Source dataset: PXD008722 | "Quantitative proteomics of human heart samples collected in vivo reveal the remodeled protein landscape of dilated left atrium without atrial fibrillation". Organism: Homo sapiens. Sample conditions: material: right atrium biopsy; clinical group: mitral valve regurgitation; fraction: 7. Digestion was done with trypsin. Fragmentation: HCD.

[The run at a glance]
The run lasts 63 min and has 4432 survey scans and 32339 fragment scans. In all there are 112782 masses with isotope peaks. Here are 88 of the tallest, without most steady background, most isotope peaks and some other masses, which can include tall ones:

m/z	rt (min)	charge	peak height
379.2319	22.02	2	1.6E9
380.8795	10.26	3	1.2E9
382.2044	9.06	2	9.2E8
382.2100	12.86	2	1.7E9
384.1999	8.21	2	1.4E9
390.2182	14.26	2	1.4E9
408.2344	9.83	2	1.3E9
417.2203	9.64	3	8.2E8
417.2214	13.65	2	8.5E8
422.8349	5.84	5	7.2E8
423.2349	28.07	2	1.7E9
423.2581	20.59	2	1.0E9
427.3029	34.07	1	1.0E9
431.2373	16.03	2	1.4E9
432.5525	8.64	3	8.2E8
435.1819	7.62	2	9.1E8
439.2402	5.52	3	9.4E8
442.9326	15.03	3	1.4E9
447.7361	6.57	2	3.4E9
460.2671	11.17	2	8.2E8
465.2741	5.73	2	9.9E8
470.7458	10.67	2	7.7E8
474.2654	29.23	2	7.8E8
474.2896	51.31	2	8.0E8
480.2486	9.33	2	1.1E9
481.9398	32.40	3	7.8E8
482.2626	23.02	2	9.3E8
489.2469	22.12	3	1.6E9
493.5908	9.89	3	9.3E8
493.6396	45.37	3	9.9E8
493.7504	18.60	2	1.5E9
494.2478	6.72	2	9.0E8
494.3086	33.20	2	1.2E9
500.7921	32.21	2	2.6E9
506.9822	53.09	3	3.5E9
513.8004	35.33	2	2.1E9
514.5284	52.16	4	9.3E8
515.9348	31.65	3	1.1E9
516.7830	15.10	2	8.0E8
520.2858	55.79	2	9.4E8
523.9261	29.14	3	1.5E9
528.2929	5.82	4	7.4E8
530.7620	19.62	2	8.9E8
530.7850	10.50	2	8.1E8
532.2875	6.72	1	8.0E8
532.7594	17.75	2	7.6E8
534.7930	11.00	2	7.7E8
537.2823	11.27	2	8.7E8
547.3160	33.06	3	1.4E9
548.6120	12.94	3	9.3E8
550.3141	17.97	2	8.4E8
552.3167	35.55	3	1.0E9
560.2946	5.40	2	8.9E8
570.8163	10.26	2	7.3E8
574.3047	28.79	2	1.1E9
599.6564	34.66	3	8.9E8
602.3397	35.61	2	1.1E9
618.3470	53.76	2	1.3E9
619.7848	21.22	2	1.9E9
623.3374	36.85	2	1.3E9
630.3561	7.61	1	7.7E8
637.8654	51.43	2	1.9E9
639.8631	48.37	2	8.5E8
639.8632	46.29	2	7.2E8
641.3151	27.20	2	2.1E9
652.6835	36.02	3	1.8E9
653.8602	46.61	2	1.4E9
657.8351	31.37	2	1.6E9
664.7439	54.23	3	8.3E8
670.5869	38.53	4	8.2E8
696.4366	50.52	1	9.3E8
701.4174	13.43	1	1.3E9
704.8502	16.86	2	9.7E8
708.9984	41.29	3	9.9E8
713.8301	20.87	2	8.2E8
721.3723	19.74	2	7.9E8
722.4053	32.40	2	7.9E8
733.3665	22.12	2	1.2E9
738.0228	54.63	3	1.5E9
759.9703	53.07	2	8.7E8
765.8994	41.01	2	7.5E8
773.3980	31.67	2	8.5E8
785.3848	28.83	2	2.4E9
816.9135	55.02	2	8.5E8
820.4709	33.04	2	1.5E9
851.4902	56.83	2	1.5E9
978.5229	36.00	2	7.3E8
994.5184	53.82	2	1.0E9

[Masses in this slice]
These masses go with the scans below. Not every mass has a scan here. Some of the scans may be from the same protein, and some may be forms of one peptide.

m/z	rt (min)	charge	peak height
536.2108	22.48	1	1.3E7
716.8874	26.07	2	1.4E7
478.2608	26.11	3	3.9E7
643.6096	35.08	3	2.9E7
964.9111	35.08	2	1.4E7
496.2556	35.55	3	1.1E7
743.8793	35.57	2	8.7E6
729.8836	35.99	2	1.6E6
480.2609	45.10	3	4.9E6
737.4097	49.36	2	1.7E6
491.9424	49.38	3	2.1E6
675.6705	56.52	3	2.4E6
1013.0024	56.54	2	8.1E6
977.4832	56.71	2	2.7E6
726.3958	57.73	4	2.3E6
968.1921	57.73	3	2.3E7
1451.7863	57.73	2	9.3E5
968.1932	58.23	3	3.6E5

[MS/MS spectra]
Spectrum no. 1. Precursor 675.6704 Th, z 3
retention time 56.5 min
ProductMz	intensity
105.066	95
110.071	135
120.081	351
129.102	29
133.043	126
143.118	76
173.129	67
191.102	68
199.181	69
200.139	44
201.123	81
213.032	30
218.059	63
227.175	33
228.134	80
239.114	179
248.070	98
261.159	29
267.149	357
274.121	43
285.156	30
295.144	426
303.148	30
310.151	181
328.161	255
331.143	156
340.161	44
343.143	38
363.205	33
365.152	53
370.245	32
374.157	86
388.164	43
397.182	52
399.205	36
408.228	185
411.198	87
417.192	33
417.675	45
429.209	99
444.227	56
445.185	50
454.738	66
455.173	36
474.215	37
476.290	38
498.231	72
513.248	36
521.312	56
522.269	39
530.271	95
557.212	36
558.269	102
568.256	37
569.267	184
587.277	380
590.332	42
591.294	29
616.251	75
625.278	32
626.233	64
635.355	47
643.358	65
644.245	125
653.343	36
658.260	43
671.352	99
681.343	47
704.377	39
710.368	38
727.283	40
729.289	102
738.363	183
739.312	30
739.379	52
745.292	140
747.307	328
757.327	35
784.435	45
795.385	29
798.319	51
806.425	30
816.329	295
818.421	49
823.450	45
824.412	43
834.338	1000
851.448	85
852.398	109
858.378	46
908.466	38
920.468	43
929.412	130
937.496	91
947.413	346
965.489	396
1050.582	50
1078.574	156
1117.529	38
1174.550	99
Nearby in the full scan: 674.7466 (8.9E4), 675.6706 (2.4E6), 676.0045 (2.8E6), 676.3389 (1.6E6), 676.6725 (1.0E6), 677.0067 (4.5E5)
Peptide matches:
1. FFILC[Carbamidomethyl]GLGGIISC[Carbamidomethyl]GTTHTA | 99%
Labelled peaks: {"834.34": "y8", "295.14": "b2", "965.49": "b9", "587.28": "y6", "267.15": "a2", "120.08": "F immonium", "747.31": "y7", "816.33": "y8-H2O", "328.16": "y3", "408.23": "b3", "569.27": "y6-H2O", "738.36": "b6", "310.15": "y3-H2O", "239.11": "int. TH", "1078.57": "b10", "331.14": "int. LC[Carbamidomethyl]G", "110.07": "H immonium", "929.41": "y9-H2O", "133.04": "C(cam) immonium", "429.21": "y4", "1174.55": "y12", "248.07": "int. SC[Carbamidomethyl]", "937.50": "a9", "411.20": "y4-H2O", "374.16": "y7++", "851.45": "b7", "201.12": "int. IS", "228.13": "int. GLG", "199.18": "int. IL-CO", "191.10": "y2", "173.13": "int. IS-CO", "218.06": "int. C[Carbamidomethyl]G", "521.31": "b4", "444.23": "int. ILC[Carbamidomethyl]G", "365.15": "y7-H2O++", "397.18": "int. GTTH", "1050.58": "a10", "681.34": "b5", "417.68": "y8++", "823.45": "a7", "340.16": "int. TTH", "274.12": "int. LC[Carbamidomethyl]", "388.16": "int. C[Carbamidomethyl]GLG", "908.47": "b8", "1117.53": "y11", "710.37": "a6", "474.22": "y9++", "653.34": "a5", "227.18": "int. IL", "285.16": "int. GLGG", "261.16": "int. FI"}

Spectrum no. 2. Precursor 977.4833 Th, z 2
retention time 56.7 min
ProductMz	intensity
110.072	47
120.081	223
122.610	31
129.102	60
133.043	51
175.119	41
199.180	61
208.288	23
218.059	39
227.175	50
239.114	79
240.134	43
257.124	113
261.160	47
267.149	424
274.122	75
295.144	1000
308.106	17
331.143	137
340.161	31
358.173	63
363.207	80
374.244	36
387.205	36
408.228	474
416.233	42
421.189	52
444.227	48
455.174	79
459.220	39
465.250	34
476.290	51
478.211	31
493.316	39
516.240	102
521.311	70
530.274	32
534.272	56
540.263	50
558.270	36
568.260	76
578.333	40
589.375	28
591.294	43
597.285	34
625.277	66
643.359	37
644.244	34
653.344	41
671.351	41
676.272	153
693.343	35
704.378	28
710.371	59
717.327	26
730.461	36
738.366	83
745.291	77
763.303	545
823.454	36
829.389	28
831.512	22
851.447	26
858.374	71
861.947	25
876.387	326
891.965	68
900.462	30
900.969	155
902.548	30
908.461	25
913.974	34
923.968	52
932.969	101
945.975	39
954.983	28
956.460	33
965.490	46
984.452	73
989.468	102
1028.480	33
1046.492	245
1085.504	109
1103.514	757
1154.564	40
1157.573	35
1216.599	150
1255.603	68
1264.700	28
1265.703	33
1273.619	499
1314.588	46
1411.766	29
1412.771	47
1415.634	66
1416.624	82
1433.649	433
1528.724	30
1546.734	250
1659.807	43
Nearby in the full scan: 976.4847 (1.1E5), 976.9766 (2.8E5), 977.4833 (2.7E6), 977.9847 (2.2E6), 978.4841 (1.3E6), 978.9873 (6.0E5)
Relative to scan 1, this peptide measures about 71.04 Da lighter. Shared peaks include that scan's b2, b3, b4, b6, b7, b8 and b9. Moved by the same mass: scan 1's y3 to 257.12 (y2 here), y4 to 358.17 (y3 here), y6 to 516.24 (y5 here), y7 to 676.27 (y6 here), y8 to 763.30 (y7 here).
Peptide matches:
1. FFILC[Carbamidomethyl]GLGGIISC[Carbamidomethyl]GTTHT | 99%
Labelled peaks: {"295.14": "b2", "1103.51": "y11", "763.30": "y7", "1273.62": "y13", "408.23": "b3", "1433.65": "y14", "267.15": "a2", "876.39": "y8", "1546.73": "y15", "1046.49": "y10", "120.08": "F immonium", "676.27": "y6", "1216.60": "y12", "331.14": "int. LC[Carbamidomethyl]G", "257.12": "y2", "1085.50": "y11-H2O", "989.47": "y9", "516.24": "y5", "738.37": "b6", "239.11": "y2-H2O", "745.29": "y7-H2O", "274.12": "int. LC[Carbamidomethyl]", "858.37": "y8-H2O", "521.31": "b4", "1255.60": "y13-H2O", "1415.63": "y14-H2O", "358.17": "y3", "199.18": "int. IL-CO", "710.37": "a6", "534.27": "int. FILC[Carbamidomethyl]", "133.04": "C(cam) immonium", "227.18": "int. IL", "444.23": "int. ILC[Carbamidomethyl]G", "110.07": "H immonium", "261.16": "int. FI", "965.49": "b9", "1659.81": "y16", "493.32": "a4", "218.06": "int. C[Carbamidomethyl]G", "459.22": "y4", "387.21": "int. ILC[Carbamidomethyl]", "374.24": "int. FIL", "823.45": "a7", "1028.48": "y10-H2O", "340.16": "y3-H2O", "1528.72": "y15-H2O", "717.33": "y14++", "851.45": "b7", "908.46": "b8"}

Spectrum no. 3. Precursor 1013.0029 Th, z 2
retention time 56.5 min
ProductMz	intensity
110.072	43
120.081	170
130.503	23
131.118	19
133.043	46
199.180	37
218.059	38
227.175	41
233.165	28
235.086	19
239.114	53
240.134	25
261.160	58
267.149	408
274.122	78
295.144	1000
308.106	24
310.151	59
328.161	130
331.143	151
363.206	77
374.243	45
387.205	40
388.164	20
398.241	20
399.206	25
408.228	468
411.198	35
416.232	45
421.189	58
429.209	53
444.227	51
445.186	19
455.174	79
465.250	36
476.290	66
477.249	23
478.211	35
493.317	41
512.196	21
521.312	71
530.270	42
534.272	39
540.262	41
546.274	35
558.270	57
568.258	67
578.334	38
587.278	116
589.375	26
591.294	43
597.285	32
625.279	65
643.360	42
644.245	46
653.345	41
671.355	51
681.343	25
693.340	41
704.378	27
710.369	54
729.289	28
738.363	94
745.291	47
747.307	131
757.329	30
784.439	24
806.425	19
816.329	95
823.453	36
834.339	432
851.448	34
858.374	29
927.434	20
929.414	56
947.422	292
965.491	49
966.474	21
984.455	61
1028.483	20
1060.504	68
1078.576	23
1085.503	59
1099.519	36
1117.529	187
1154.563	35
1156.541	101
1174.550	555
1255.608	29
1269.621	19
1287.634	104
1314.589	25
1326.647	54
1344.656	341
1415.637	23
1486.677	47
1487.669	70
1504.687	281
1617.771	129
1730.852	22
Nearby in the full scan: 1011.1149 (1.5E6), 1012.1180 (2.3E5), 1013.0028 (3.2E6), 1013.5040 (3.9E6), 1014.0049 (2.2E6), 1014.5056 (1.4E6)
Same neutral mass as scan 1, at another charge and at about the same time. Recurring here: that scan's b10, y3, y4, y6, y7, y8, y11 and y12.
Peptide matches:
1. FFILC[Carbamidomethyl]GLGGIISC[Carbamidomethyl]GTTHTA | 99%
Labelled peaks: {"295.14": "b2", "1174.55": "y12", "408.23": "b3", "834.34": "y8", "267.15": "a2", "1344.66": "y14", "947.42": "y9", "1504.69": "y15", "1117.53": "y11", "120.08": "F immonium", "331.14": "int. LC[Carbamidomethyl]G", "747.31": "y7", "328.16": "y3", "1617.77": "y16", "587.28": "y6", "1287.63": "y13", "1156.54": "y12-H2O", "816.33": "y8-H2O", "738.36": "b6", "274.12": "int. LC[Carbamidomethyl]", "521.31": "b4", "1487.67": "y15-H2O 13C", "1060.50": "y10", "310.15": "y3-H2O", "261.16": "int. FI", "929.41": "y9-H2O", "1326.65": "y14-H2O", "710.37": "a6", "239.11": "int. TH", "429.21": "y4", "444.23": "int. ILC[Carbamidomethyl]G", "965.49": "b9", "1486.68": "y15-H2O", "133.04": "C(cam) immonium", "374.24": "int. FIL", "110.07": "H immonium", "493.32": "a4", "653.35": "a5", "227.18": "int. IL", "387.21": "int. ILC[Carbamidomethyl]", "534.27": "int. FILC[Carbamidomethyl]", "218.06": "int. C[Carbamidomethyl]G", "199.18": "int. IL-CO", "823.45": "a7", "1099.52": "y11-H2O", "411.20": "y4-H2O", "851.45": "b7", "233.17": "int. FI-CO", "681.34": "b5", "1078.58": "b10", "1730.85": "y17", "388.16": "int. C[Carbamidomethyl]GLG", "1269.62": "y13-H2O"}

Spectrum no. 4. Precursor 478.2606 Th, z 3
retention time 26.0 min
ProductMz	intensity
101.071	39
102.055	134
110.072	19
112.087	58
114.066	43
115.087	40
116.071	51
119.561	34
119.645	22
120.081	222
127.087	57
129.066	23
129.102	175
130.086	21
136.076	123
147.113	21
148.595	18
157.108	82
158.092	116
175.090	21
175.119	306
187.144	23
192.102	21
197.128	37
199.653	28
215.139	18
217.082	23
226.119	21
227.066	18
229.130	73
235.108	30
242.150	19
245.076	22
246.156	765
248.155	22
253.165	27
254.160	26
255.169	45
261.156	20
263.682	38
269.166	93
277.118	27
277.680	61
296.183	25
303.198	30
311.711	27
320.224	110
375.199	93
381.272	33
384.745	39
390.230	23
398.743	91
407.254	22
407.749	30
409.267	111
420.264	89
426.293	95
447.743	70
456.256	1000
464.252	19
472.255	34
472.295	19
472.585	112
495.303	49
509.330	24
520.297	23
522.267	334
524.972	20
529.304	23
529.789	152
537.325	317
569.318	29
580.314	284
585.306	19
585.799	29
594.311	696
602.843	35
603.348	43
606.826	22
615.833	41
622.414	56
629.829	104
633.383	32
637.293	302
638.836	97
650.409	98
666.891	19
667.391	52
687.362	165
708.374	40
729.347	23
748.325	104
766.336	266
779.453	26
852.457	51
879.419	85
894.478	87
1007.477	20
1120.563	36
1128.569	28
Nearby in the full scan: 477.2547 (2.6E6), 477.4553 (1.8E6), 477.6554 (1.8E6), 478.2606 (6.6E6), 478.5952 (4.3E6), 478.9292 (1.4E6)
Peptide matches:
1. RRLQIEDFEAR | 99%
Labelled peaks: {"456.26": "b7++", "246.16": "y2", "594.31": "b9++", "522.27": "y4", "537.33": "b4-NH3", "175.12": "y1", "637.29": "y5", "766.34": "y6", "120.08": "F immonium", "529.79": "b8++", "102.06": "E immonium", "158.09": "y1-NH3", "472.59": "p-NH3+++", "409.27": "b3-NH3", "748.33": "y6-H2O", "629.83": "b10++", "650.41": "b5-NH3", "638.84": "y10++", "426.29": "b3", "375.20": "y3", "269.17": "b4-NH3++", "398.74": "b6++", "894.48": "b7-NH3", "879.42": "y7", "157.11": "b2++", "229.13": "y2-NH3", "447.74": "b7-NH3++", "277.68": "b4++", "112.09": "R-NH3 immonium", "101.07": "Q immonium", "1120.56": "y9", "472.26": "p-H2O+++", "585.80": "b9-NH3++", "277.12": "int. FE", "779.45": "b6-NH3", "296.18": "b2-NH3", "390.23": "b6-NH3++", "217.08": "int. ED-CO", "245.08": "int. ED", "1007.48": "y8", "585.31": "b9-H2O++", "242.15": "int. LQ", "227.07": "int. ED-H2O", "148.60": "b2-NH3++"}

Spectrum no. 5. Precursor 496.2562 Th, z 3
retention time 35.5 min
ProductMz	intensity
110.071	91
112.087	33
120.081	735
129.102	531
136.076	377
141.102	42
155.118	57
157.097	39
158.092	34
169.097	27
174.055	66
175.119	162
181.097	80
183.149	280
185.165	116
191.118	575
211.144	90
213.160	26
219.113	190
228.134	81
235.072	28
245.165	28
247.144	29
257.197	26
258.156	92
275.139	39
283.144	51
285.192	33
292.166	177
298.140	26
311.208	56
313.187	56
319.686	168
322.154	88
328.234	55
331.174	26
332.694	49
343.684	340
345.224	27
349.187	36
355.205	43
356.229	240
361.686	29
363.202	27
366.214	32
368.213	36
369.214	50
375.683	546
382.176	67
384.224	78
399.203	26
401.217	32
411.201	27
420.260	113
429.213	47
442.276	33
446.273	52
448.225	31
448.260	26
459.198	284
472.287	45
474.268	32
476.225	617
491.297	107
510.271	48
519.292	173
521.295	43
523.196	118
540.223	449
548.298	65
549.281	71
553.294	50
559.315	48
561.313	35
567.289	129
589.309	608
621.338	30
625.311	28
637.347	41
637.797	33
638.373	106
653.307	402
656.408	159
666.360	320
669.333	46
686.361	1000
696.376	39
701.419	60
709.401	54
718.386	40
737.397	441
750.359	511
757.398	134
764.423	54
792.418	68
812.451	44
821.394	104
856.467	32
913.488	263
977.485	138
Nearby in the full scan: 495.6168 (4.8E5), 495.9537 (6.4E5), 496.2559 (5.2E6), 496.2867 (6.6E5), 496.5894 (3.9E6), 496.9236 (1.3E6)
Peptide matches:
1. AFYKGVAPLW[Dioxidation]M[Oxidation]R | 90%
Labelled peaks: {"686.36": "y5-CH4SO", "120.08": "F immonium", "476.23": "y3-CH4SO", "589.31": "y4-CH4SO", "191.12": "a2", "375.68": "y5++", "129.10": "int. GV-CO", "750.36": "y5", "540.22": "y3", "737.40": "b7", "653.31": "y4", "136.08": "Y immonium", "343.68": "y5-CH4SO++", "666.36": "b6", "183.15": "int. PL-CO", "913.49": "y8-CH4SO", "356.23": "int. KGVA", "219.11": "b2", "292.17": "int. YK", "175.12": "y1", "977.49": "y8", "757.40": "y6-CH4SO", "567.29": "b5", "523.20": "y3-NH3", "821.39": "y6", "258.16": "y2-CH4SO", "211.14": "int. PL", "322.15": "y2", "228.13": "int. GVA", "549.28": "b5-H2O", "382.18": "b3", "709.40": "a7", "553.29": "y9++", "510.27": "b4", "429.21": "int. PLW[Dioxidation]", "521.30": "y9-CH4SO++", "141.10": "int. AP-CO", "157.10": "int. GV", "349.19": "int. YKG", "158.09": "y1-NH3", "285.19": "int. KGV", "112.09": "R-NH3 immonium", "474.27": "b9++", "856.47": "y7-CH4SO", "411.20": "y6++", "169.10": "int. AP"}

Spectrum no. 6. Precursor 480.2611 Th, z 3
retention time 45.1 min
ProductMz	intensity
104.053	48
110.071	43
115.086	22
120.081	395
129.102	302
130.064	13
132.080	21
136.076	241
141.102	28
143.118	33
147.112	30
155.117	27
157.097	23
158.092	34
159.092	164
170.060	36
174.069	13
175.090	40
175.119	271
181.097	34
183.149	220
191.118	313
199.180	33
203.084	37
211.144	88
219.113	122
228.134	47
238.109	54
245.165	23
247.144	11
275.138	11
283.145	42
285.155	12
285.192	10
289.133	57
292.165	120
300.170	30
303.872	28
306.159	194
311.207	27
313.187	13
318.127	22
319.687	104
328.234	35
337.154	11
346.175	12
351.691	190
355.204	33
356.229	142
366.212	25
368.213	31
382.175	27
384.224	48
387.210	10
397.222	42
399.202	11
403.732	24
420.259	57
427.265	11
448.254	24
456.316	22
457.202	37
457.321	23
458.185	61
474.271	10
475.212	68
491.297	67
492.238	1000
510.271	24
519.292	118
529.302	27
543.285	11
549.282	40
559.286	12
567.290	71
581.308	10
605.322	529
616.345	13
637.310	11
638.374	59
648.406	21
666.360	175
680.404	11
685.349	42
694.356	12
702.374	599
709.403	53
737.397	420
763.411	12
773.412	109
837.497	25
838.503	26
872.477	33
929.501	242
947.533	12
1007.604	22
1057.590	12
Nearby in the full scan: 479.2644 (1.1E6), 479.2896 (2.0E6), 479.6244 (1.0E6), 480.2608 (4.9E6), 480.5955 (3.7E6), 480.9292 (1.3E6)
Compared with scan 5, this peptide measures about 47.99 Da lighter. Recurring here: that scan's b2, b3, b4, b5, b6, b7, b9++ and y1. Shifted by that mass, divided by the ion's charge: that scan's y3 to 492.24, y4 to 605.32, y5 to 702.37, y5++ to 351.69, y6 to 773.41.
Peptide matches:
1. AFYKGVAPLWMR | 99%
Labelled peaks: {"492.24": "y3", "702.37": "y5", "605.32": "y4", "737.40": "b7", "120.08": "F immonium", "191.12": "a2", "129.10": "int. GV-CO", "175.12": "y1", "929.50": "y8", "136.08": "Y immonium", "183.15": "int. PL-CO", "306.16": "y2", "351.69": "y5++", "666.36": "b6", "159.09": "W immonium", "356.23": "int. KGVA", "219.11": "b2", "292.17": "int. YK", "773.41": "y6", "211.14": "int. PL", "567.29": "b5", "475.21": "y3-NH3", "289.13": "y2-NH3", "238.11": "y3-NH3++", "709.40": "a7", "104.05": "M immonium", "228.13": "int. GVA", "685.35": "y5-NH3", "397.22": "int. PLW", "549.28": "b5-H2O", "158.09": "y1-NH3", "872.48": "y7", "300.17": "int. LW", "382.18": "b3", "529.30": "y9++", "510.27": "b4", "448.25": "int. YKGV", "157.10": "int. GV", "318.13": "int. WM", "1057.59": "y9", "947.53": "b9", "285.19": "int. KGV", "387.21": "y6++", "474.27": "b9++"}

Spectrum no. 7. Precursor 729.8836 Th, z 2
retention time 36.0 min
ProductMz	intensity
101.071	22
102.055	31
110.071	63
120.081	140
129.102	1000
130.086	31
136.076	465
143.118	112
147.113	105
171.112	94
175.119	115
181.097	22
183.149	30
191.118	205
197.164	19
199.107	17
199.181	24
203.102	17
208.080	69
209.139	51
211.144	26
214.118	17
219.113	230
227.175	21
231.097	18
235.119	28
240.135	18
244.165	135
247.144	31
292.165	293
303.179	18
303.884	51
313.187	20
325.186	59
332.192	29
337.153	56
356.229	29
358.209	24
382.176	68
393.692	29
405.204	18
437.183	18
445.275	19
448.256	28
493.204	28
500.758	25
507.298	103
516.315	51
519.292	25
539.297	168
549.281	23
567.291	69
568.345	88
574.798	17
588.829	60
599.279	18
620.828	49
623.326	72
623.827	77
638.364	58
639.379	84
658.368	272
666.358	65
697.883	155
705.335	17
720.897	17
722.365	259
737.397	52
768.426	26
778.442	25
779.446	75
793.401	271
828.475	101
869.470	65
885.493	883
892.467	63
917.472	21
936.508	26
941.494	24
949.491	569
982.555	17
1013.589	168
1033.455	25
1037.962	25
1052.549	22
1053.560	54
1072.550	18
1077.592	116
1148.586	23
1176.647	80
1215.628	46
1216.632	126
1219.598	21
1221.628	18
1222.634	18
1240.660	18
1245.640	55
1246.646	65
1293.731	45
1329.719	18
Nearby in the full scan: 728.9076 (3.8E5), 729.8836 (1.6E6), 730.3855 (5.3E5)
Against scan 6, the neutral mass is about 19.99 Da heavier. Shared peaks include that scan's b2, b3, b5, b6, b7 and y1. Moved by the same mass: that scan's y5 to 722.37, y6 to 793.40, y7 to 892.47, y8 to 949.49, y9 to 1077.59.
Peptide matches:
1. AFYKGVAPLW[Trp->Kynurenin]M[Oxidation]R | 85%
Labelled peaks: {"885.49": "y8-CH4SO", "949.49": "y8", "136.08": "Y immonium", "658.37": "y5-CH4SO", "793.40": "y6", "722.37": "y5", "219.11": "b2", "191.12": "a2", "539.30": "y9++", "1013.59": "y9-CH4SO", "697.88": "p-CH4SO++", "120.08": "F immonium", "1077.59": "y9", "175.12": "y1", "507.30": "y9-CH4SO++", "828.48": "y7-CH4SO", "1176.65": "y10-CH4SO", "567.29": "b5", "382.18": "b3", "666.36": "b6", "892.47": "y7", "588.83": "y10-CH4SO++", "325.19": "int. GVAP", "638.36": "a6", "737.40": "b7", "620.83": "y10++", "356.23": "int. KGVA", "448.26": "int. YKGV", "549.28": "b5-H2O", "1240.66": "y10", "705.34": "y5-NH3"}

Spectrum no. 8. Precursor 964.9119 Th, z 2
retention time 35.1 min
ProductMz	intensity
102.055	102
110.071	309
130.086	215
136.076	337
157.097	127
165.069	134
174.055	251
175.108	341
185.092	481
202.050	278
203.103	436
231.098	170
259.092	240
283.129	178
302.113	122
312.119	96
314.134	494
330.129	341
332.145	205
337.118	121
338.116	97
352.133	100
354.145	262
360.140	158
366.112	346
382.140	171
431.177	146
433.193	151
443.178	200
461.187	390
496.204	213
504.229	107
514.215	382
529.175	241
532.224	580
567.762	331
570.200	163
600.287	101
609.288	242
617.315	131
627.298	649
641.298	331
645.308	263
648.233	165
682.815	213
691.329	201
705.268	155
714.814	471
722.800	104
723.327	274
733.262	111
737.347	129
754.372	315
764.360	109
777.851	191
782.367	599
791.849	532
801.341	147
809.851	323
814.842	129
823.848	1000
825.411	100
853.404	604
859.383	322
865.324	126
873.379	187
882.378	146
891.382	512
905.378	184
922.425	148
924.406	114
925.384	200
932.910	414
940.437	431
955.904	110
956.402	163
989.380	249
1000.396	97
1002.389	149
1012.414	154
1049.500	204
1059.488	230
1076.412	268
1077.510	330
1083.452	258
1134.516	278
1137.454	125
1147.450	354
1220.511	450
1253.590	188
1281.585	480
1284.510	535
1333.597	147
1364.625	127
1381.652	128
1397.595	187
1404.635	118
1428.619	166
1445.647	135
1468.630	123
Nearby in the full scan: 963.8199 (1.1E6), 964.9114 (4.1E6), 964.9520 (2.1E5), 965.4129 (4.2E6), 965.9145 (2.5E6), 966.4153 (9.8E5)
Peptide matches:
1. TTEEALHASHGFM[Oxidation]W[Dioxidation]YT | 90%
Labelled peaks: {"823.85": "b14++", "627.30": "b6-H2O", "853.40": "b8", "782.37": "b7", "532.22": "b5", "1284.51": "y10", "314.13": "b3-H2O", "185.09": "b2-H2O", "1281.59": "b12", "714.81": "b13++", "1220.51": "y10-CH4SO", "203.10": "b2", "940.44": "b9", "932.91": "p-CH4SO++", "461.19": "b4", "514.22": "b5-H2O", "1147.45": "y9", "366.11": "int. M[Oxidation]W[Dioxidation]", "175.11": "a2", "330.13": "int. EEA", "136.08": "Y immonium", "567.76": "b11++", "641.30": "b12++", "754.37": "a7", "110.07": "H immonium", "1134.52": "b11", "1076.41": "y8", "645.31": "b6", "354.15": "int. W[Dioxidation]Y-CO", "1083.45": "y9-CH4SO", "989.38": "y7", "529.18": "int. M[Oxidation]W[Dioxidation]Y", "259.09": "int. EE", "1059.49": "b10-H2O", "332.15": "b3", "443.18": "b4-H2O", "925.38": "y7-CH4SO", "1253.59": "a12", "1397.60": "y11", "905.38": "b15++", "283.13": "y2", "382.14": "int. W[Dioxidation]Y", "231.10": "int. TE", "1428.62": "b13", "648.23": "y4", "956.40": "p-NH3++", "570.20": "int. GFM[Oxidation]W[Dioxidation]", "360.14": "int. TEE", "1012.41": "y8-CH4SO", "433.19": "a4", "922.43": "b9-H2O", "1333.60": "y11-CH4SO", "431.18": "int. TEEA", "617.32": "a6", "814.84": "b14-H2O++", "1364.63": "b13-CH4SO", "1468.63": "y12", "1404.64": "y12-CH4SO", "955.90": "p-H2O++", "764.36": "b7-H2O", "504.23": "a5", "102.06": "y1-H2O", "825.41": "a8", "352.13": "int. GFM[Oxidation]", "338.12": "int. M[Oxidation]W[Dioxidation]-CO", "312.12": "int. EEA-H2O"}

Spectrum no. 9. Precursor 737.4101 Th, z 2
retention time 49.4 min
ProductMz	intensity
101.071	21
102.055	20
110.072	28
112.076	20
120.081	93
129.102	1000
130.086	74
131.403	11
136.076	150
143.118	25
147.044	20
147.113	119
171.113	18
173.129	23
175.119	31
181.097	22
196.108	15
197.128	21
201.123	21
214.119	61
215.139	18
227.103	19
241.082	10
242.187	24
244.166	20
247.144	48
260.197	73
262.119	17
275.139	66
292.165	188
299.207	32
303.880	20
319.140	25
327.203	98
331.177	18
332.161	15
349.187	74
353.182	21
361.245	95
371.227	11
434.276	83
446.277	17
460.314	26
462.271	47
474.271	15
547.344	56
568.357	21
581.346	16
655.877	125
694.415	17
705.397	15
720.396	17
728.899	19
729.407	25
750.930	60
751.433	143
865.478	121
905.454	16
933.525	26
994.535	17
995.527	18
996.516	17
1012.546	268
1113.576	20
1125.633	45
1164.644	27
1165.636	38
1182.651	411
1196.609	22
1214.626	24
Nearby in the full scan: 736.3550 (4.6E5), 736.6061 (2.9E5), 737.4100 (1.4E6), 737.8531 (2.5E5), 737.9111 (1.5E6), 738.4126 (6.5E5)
Peptide matches:
1. YKGIFNGFSVTLK | 99%
Labelled peaks: {"129.10": "y1-H2O", "1182.65": "y11", "1012.55": "y9", "292.17": "b2", "136.08": "Y immonium", "751.43": "y7", "655.88": "y12++", "865.48": "y8", "147.11": "y1", "361.25": "y3", "120.08": "F immonium", "434.28": "a4", "130.09": "y1-NH3", "349.19": "b3", "260.20": "y2", "275.14": "b2-NH3", "547.34": "y5", "462.27": "b4", "1125.63": "y10", "1165.64": "y11-NH3", "299.21": "int. KGI", "1164.64": "y11-H2O", "460.31": "y4", "319.14": "int. FNG", "143.12": "int. GI-CO", "242.19": "y2-H2O", "1214.63": "b11", "173.13": "int. VT-CO", "1196.61": "b11-H2O", "201.12": "int. VT", "197.13": "int. TL-H2O", "1113.58": "b10", "728.90": "p-NH3++", "215.14": "int. TL", "995.53": "y9-NH3", "331.18": "b3-H2O", "171.11": "int. GI", "446.28": "int. KGIF", "262.12": "int. FN", "994.54": "y9-H2O", "694.42": "y6", "332.16": "b3-NH3"}

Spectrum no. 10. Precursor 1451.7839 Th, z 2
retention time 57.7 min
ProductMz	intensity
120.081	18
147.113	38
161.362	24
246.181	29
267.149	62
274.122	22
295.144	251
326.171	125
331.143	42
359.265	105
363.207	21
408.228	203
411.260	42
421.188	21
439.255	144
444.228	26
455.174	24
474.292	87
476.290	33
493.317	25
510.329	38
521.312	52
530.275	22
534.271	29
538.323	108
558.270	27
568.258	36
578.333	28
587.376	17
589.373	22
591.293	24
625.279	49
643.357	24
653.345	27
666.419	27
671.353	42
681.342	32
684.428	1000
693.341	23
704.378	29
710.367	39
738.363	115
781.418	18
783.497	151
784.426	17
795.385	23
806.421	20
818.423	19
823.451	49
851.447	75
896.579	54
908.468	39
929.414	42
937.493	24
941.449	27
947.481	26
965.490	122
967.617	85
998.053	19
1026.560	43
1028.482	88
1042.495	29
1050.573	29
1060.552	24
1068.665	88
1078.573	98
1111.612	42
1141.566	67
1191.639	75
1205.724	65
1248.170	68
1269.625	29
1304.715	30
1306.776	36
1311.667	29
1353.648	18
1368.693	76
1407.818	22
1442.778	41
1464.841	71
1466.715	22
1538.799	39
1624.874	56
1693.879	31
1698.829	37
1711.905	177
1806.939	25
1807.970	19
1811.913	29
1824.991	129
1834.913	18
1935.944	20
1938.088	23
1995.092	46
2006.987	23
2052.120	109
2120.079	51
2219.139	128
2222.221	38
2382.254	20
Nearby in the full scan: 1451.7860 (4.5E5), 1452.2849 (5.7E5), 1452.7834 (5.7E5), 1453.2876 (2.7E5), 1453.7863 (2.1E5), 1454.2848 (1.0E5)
Relative to scan 3, the neutral mass is about 877.56 Da heavier. Recurring here: scan 3's b2, b3, b4, b5, b6, b7, b9 and b10. Shifted by that mass: scan 3's y3 to 1205.72 (y11 here), y4 to 1306.78 (y12 here), y6 to 1464.84 (y14 here), y7 to 1624.87 (y15 here), y8 to 1711.91 (y16 here).
Peptide matches:
1. FFILC[Carbamidomethyl]GLGGIISC[Carbamidomethyl]GTTHTALVPLDLVK | 99%
Labelled peaks: {"684.43": "y6", "295.14": "b2", "408.23": "b3", "1711.91": "y16", "783.50": "y7", "439.26": "int. PLDL", "1824.99": "y17", "2219.14": "b21", "326.17": "int. PLD", "965.49": "b9", "738.36": "b6", "2052.12": "y20", "538.32": "int. PLDLV", "359.27": "y3", "1078.57": "b10", "1068.67": "y10", "474.29": "y4", "967.62": "y9", "851.45": "b7", "1464.84": "y14", "1248.17": "y24++", "1205.72": "y11", "267.15": "a2", "1624.87": "y15", "896.58": "y8", "521.31": "b4", "2120.08": "b20", "823.45": "a7", "1995.09": "y19", "1026.56": "y20++", "1111.61": "y22++", "331.14": "int. LC[Carbamidomethyl]G", "1442.78": "p-H2O++", "908.47": "b8", "710.37": "a6", "2222.22": "y22", "147.11": "y1", "1306.78": "y12", "681.34": "b5", "1693.88": "y16-H2O", "1304.72": "y25++", "534.27": "int. FILC[Carbamidomethyl]", "1050.57": "a10", "246.18": "y2", "653.35": "a5", "666.42": "y6-H2O", "947.48": "b9-H2O", "444.23": "int. ILC[Carbamidomethyl]G", "493.32": "a4", "937.49": "a9", "1938.09": "y18", "2006.99": "b19", "274.12": "int. LC[Carbamidomethyl]", "1407.82": "y13", "1935.94": "b18", "2382.25": "y23", "998.05": "y19++", "1807.97": "y17-NH3", "120.08": "F immonium", "1834.91": "b17", "587.38": "y5"}

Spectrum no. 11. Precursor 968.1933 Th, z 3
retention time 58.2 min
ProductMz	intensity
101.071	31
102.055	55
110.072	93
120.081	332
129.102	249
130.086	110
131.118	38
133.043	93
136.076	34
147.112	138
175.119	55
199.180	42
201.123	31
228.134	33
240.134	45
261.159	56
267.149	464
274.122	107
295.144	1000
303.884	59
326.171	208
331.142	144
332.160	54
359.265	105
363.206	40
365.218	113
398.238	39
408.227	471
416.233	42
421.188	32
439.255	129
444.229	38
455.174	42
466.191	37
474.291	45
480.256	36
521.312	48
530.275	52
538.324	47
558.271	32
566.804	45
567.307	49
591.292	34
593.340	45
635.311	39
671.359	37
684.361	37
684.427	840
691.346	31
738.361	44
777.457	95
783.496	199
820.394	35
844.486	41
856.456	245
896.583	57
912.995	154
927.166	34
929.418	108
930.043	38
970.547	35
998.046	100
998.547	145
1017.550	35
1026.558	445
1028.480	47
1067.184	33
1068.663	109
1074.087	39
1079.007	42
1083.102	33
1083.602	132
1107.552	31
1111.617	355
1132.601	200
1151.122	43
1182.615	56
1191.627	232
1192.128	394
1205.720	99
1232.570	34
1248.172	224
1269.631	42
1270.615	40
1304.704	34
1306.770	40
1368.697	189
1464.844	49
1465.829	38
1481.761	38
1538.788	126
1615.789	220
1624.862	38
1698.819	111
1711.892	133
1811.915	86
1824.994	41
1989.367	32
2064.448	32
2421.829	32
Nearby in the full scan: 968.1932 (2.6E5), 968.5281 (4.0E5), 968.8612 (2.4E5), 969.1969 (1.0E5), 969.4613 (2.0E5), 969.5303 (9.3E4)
Same neutral mass as scan 10, in a different charge state and at about the same time. The peaks in common include that scan's y15, y16, y17, y19++, y20++, y22++, y24++ and y25++.
Peptide matches:
1. FFILC[Carbamidomethyl]GLGGIISC[Carbamidomethyl]GTTHTALVPLDLVK | 99%
Labelled peaks: {"295.14": "b2", "684.43": "y6", "408.23": "b3", "267.15": "a2", "1026.56": "y20++", "1192.13": "y23++ 13C", "1111.62": "y22++", "120.08": "F immonium", "129.10": "y1-H2O", "856.46": "y16++", "1191.63": "y23++", "1248.17": "y24++", "326.17": "int. PLD", "783.50": "y7", "913.00": "y17++", "998.55": "y19++ 13C", "331.14": "int. LC[Carbamidomethyl]G", "147.11": "y1", "1711.89": "y16", "439.26": "int. PLDL", "130.09": "y1-NH3", "1068.66": "y10", "274.12": "int. LC[Carbamidomethyl]", "359.27": "y3", "998.05": "y19++", "1205.72": "y11", "110.07": "H immonium", "133.04": "C(cam) immonium", "896.58": "y8", "261.16": "int. FI", "1182.62": "y23-H2O++", "1464.84": "y14", "521.31": "b4", "538.32": "int. PLDLV", "474.29": "y4", "738.36": "b6", "1824.99": "y17", "1306.77": "y12", "1074.09": "y21-H2O++", "1624.86": "y15", "444.23": "int. ILC[Carbamidomethyl]G", "1017.55": "y20-H2O++", "1304.70": "y25++", "1083.10": "y21++", "228.13": "int. GLG", "201.12": "int. IS"}

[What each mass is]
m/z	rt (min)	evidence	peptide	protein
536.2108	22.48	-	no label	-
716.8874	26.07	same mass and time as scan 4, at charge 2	RRLQIEDFEAR	NDUFA13
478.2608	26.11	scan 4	RRLQIEDFEAR	NDUFA13
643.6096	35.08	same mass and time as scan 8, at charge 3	TTEEALHASHGFM[Oxidation]W[Dioxidation]YT	NDUFA13
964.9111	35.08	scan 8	TTEEALHASHGFM[Oxidation]W[Dioxidation]YT	NDUFA13
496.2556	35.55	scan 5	AFYKGVAPLW[Dioxidation]M[Oxidation]R	SLC25A3
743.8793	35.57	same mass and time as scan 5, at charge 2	AFYKGVAPLW[Dioxidation]M[Oxidation]R	SLC25A3
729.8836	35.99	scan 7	AFYKGVAPLW[Trp->Kynurenin]M[Oxidation]R	SLC25A3
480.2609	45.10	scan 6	AFYKGVAPLWMR	SLC25A3
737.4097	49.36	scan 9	YKGIFNGFSVTLK	SLC25A3
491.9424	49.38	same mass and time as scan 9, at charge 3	YKGIFNGFSVTLK	SLC25A3
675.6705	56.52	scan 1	FFILC[Carbamidomethyl]GLGGIISC[Carbamidomethyl]GTTHTA	SLC25A3
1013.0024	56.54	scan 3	FFILC[Carbamidomethyl]GLGGIISC[Carbamidomethyl]GTTHTA	SLC25A3
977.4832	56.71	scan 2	FFILC[Carbamidomethyl]GLGGIISC[Carbamidomethyl]GTTHT	SLC25A3
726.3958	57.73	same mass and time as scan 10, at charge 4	FFILC[Carbamidomethyl]GLGGIISC[Carbamidomethyl]GTTHTALVPLDLVK	SLC25A3
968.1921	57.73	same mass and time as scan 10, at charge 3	FFILC[Carbamidomethyl]GLGGIISC[Carbamidomethyl]GTTHTALVPLDLVK	SLC25A3
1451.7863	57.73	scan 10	FFILC[Carbamidomethyl]GLGGIISC[Carbamidomethyl]GTTHTALVPLDLVK	SLC25A3
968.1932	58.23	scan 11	FFILC[Carbamidomethyl]GLGGIISC[Carbamidomethyl]GTTHTALVPLDLVK	SLC25A3

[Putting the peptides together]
- Scans 1, 2, 3, 5, 6, 7, 9, 10 and 11: 5 peptides of Solute carrier family 25 member 3 (SLC25A3, Q00325). These scans cover residues 64-90, 100-112 and 215-226 of its 362 residues.
- Scans 4 and 8: 2 peptides of NADH dehydrogenase [ubiquinone] 1 alpha subcomplex subunit 13 (NDUFA13, Q9P0J0). These scans cover residues 58-68 and 129-144 of its 144 residues.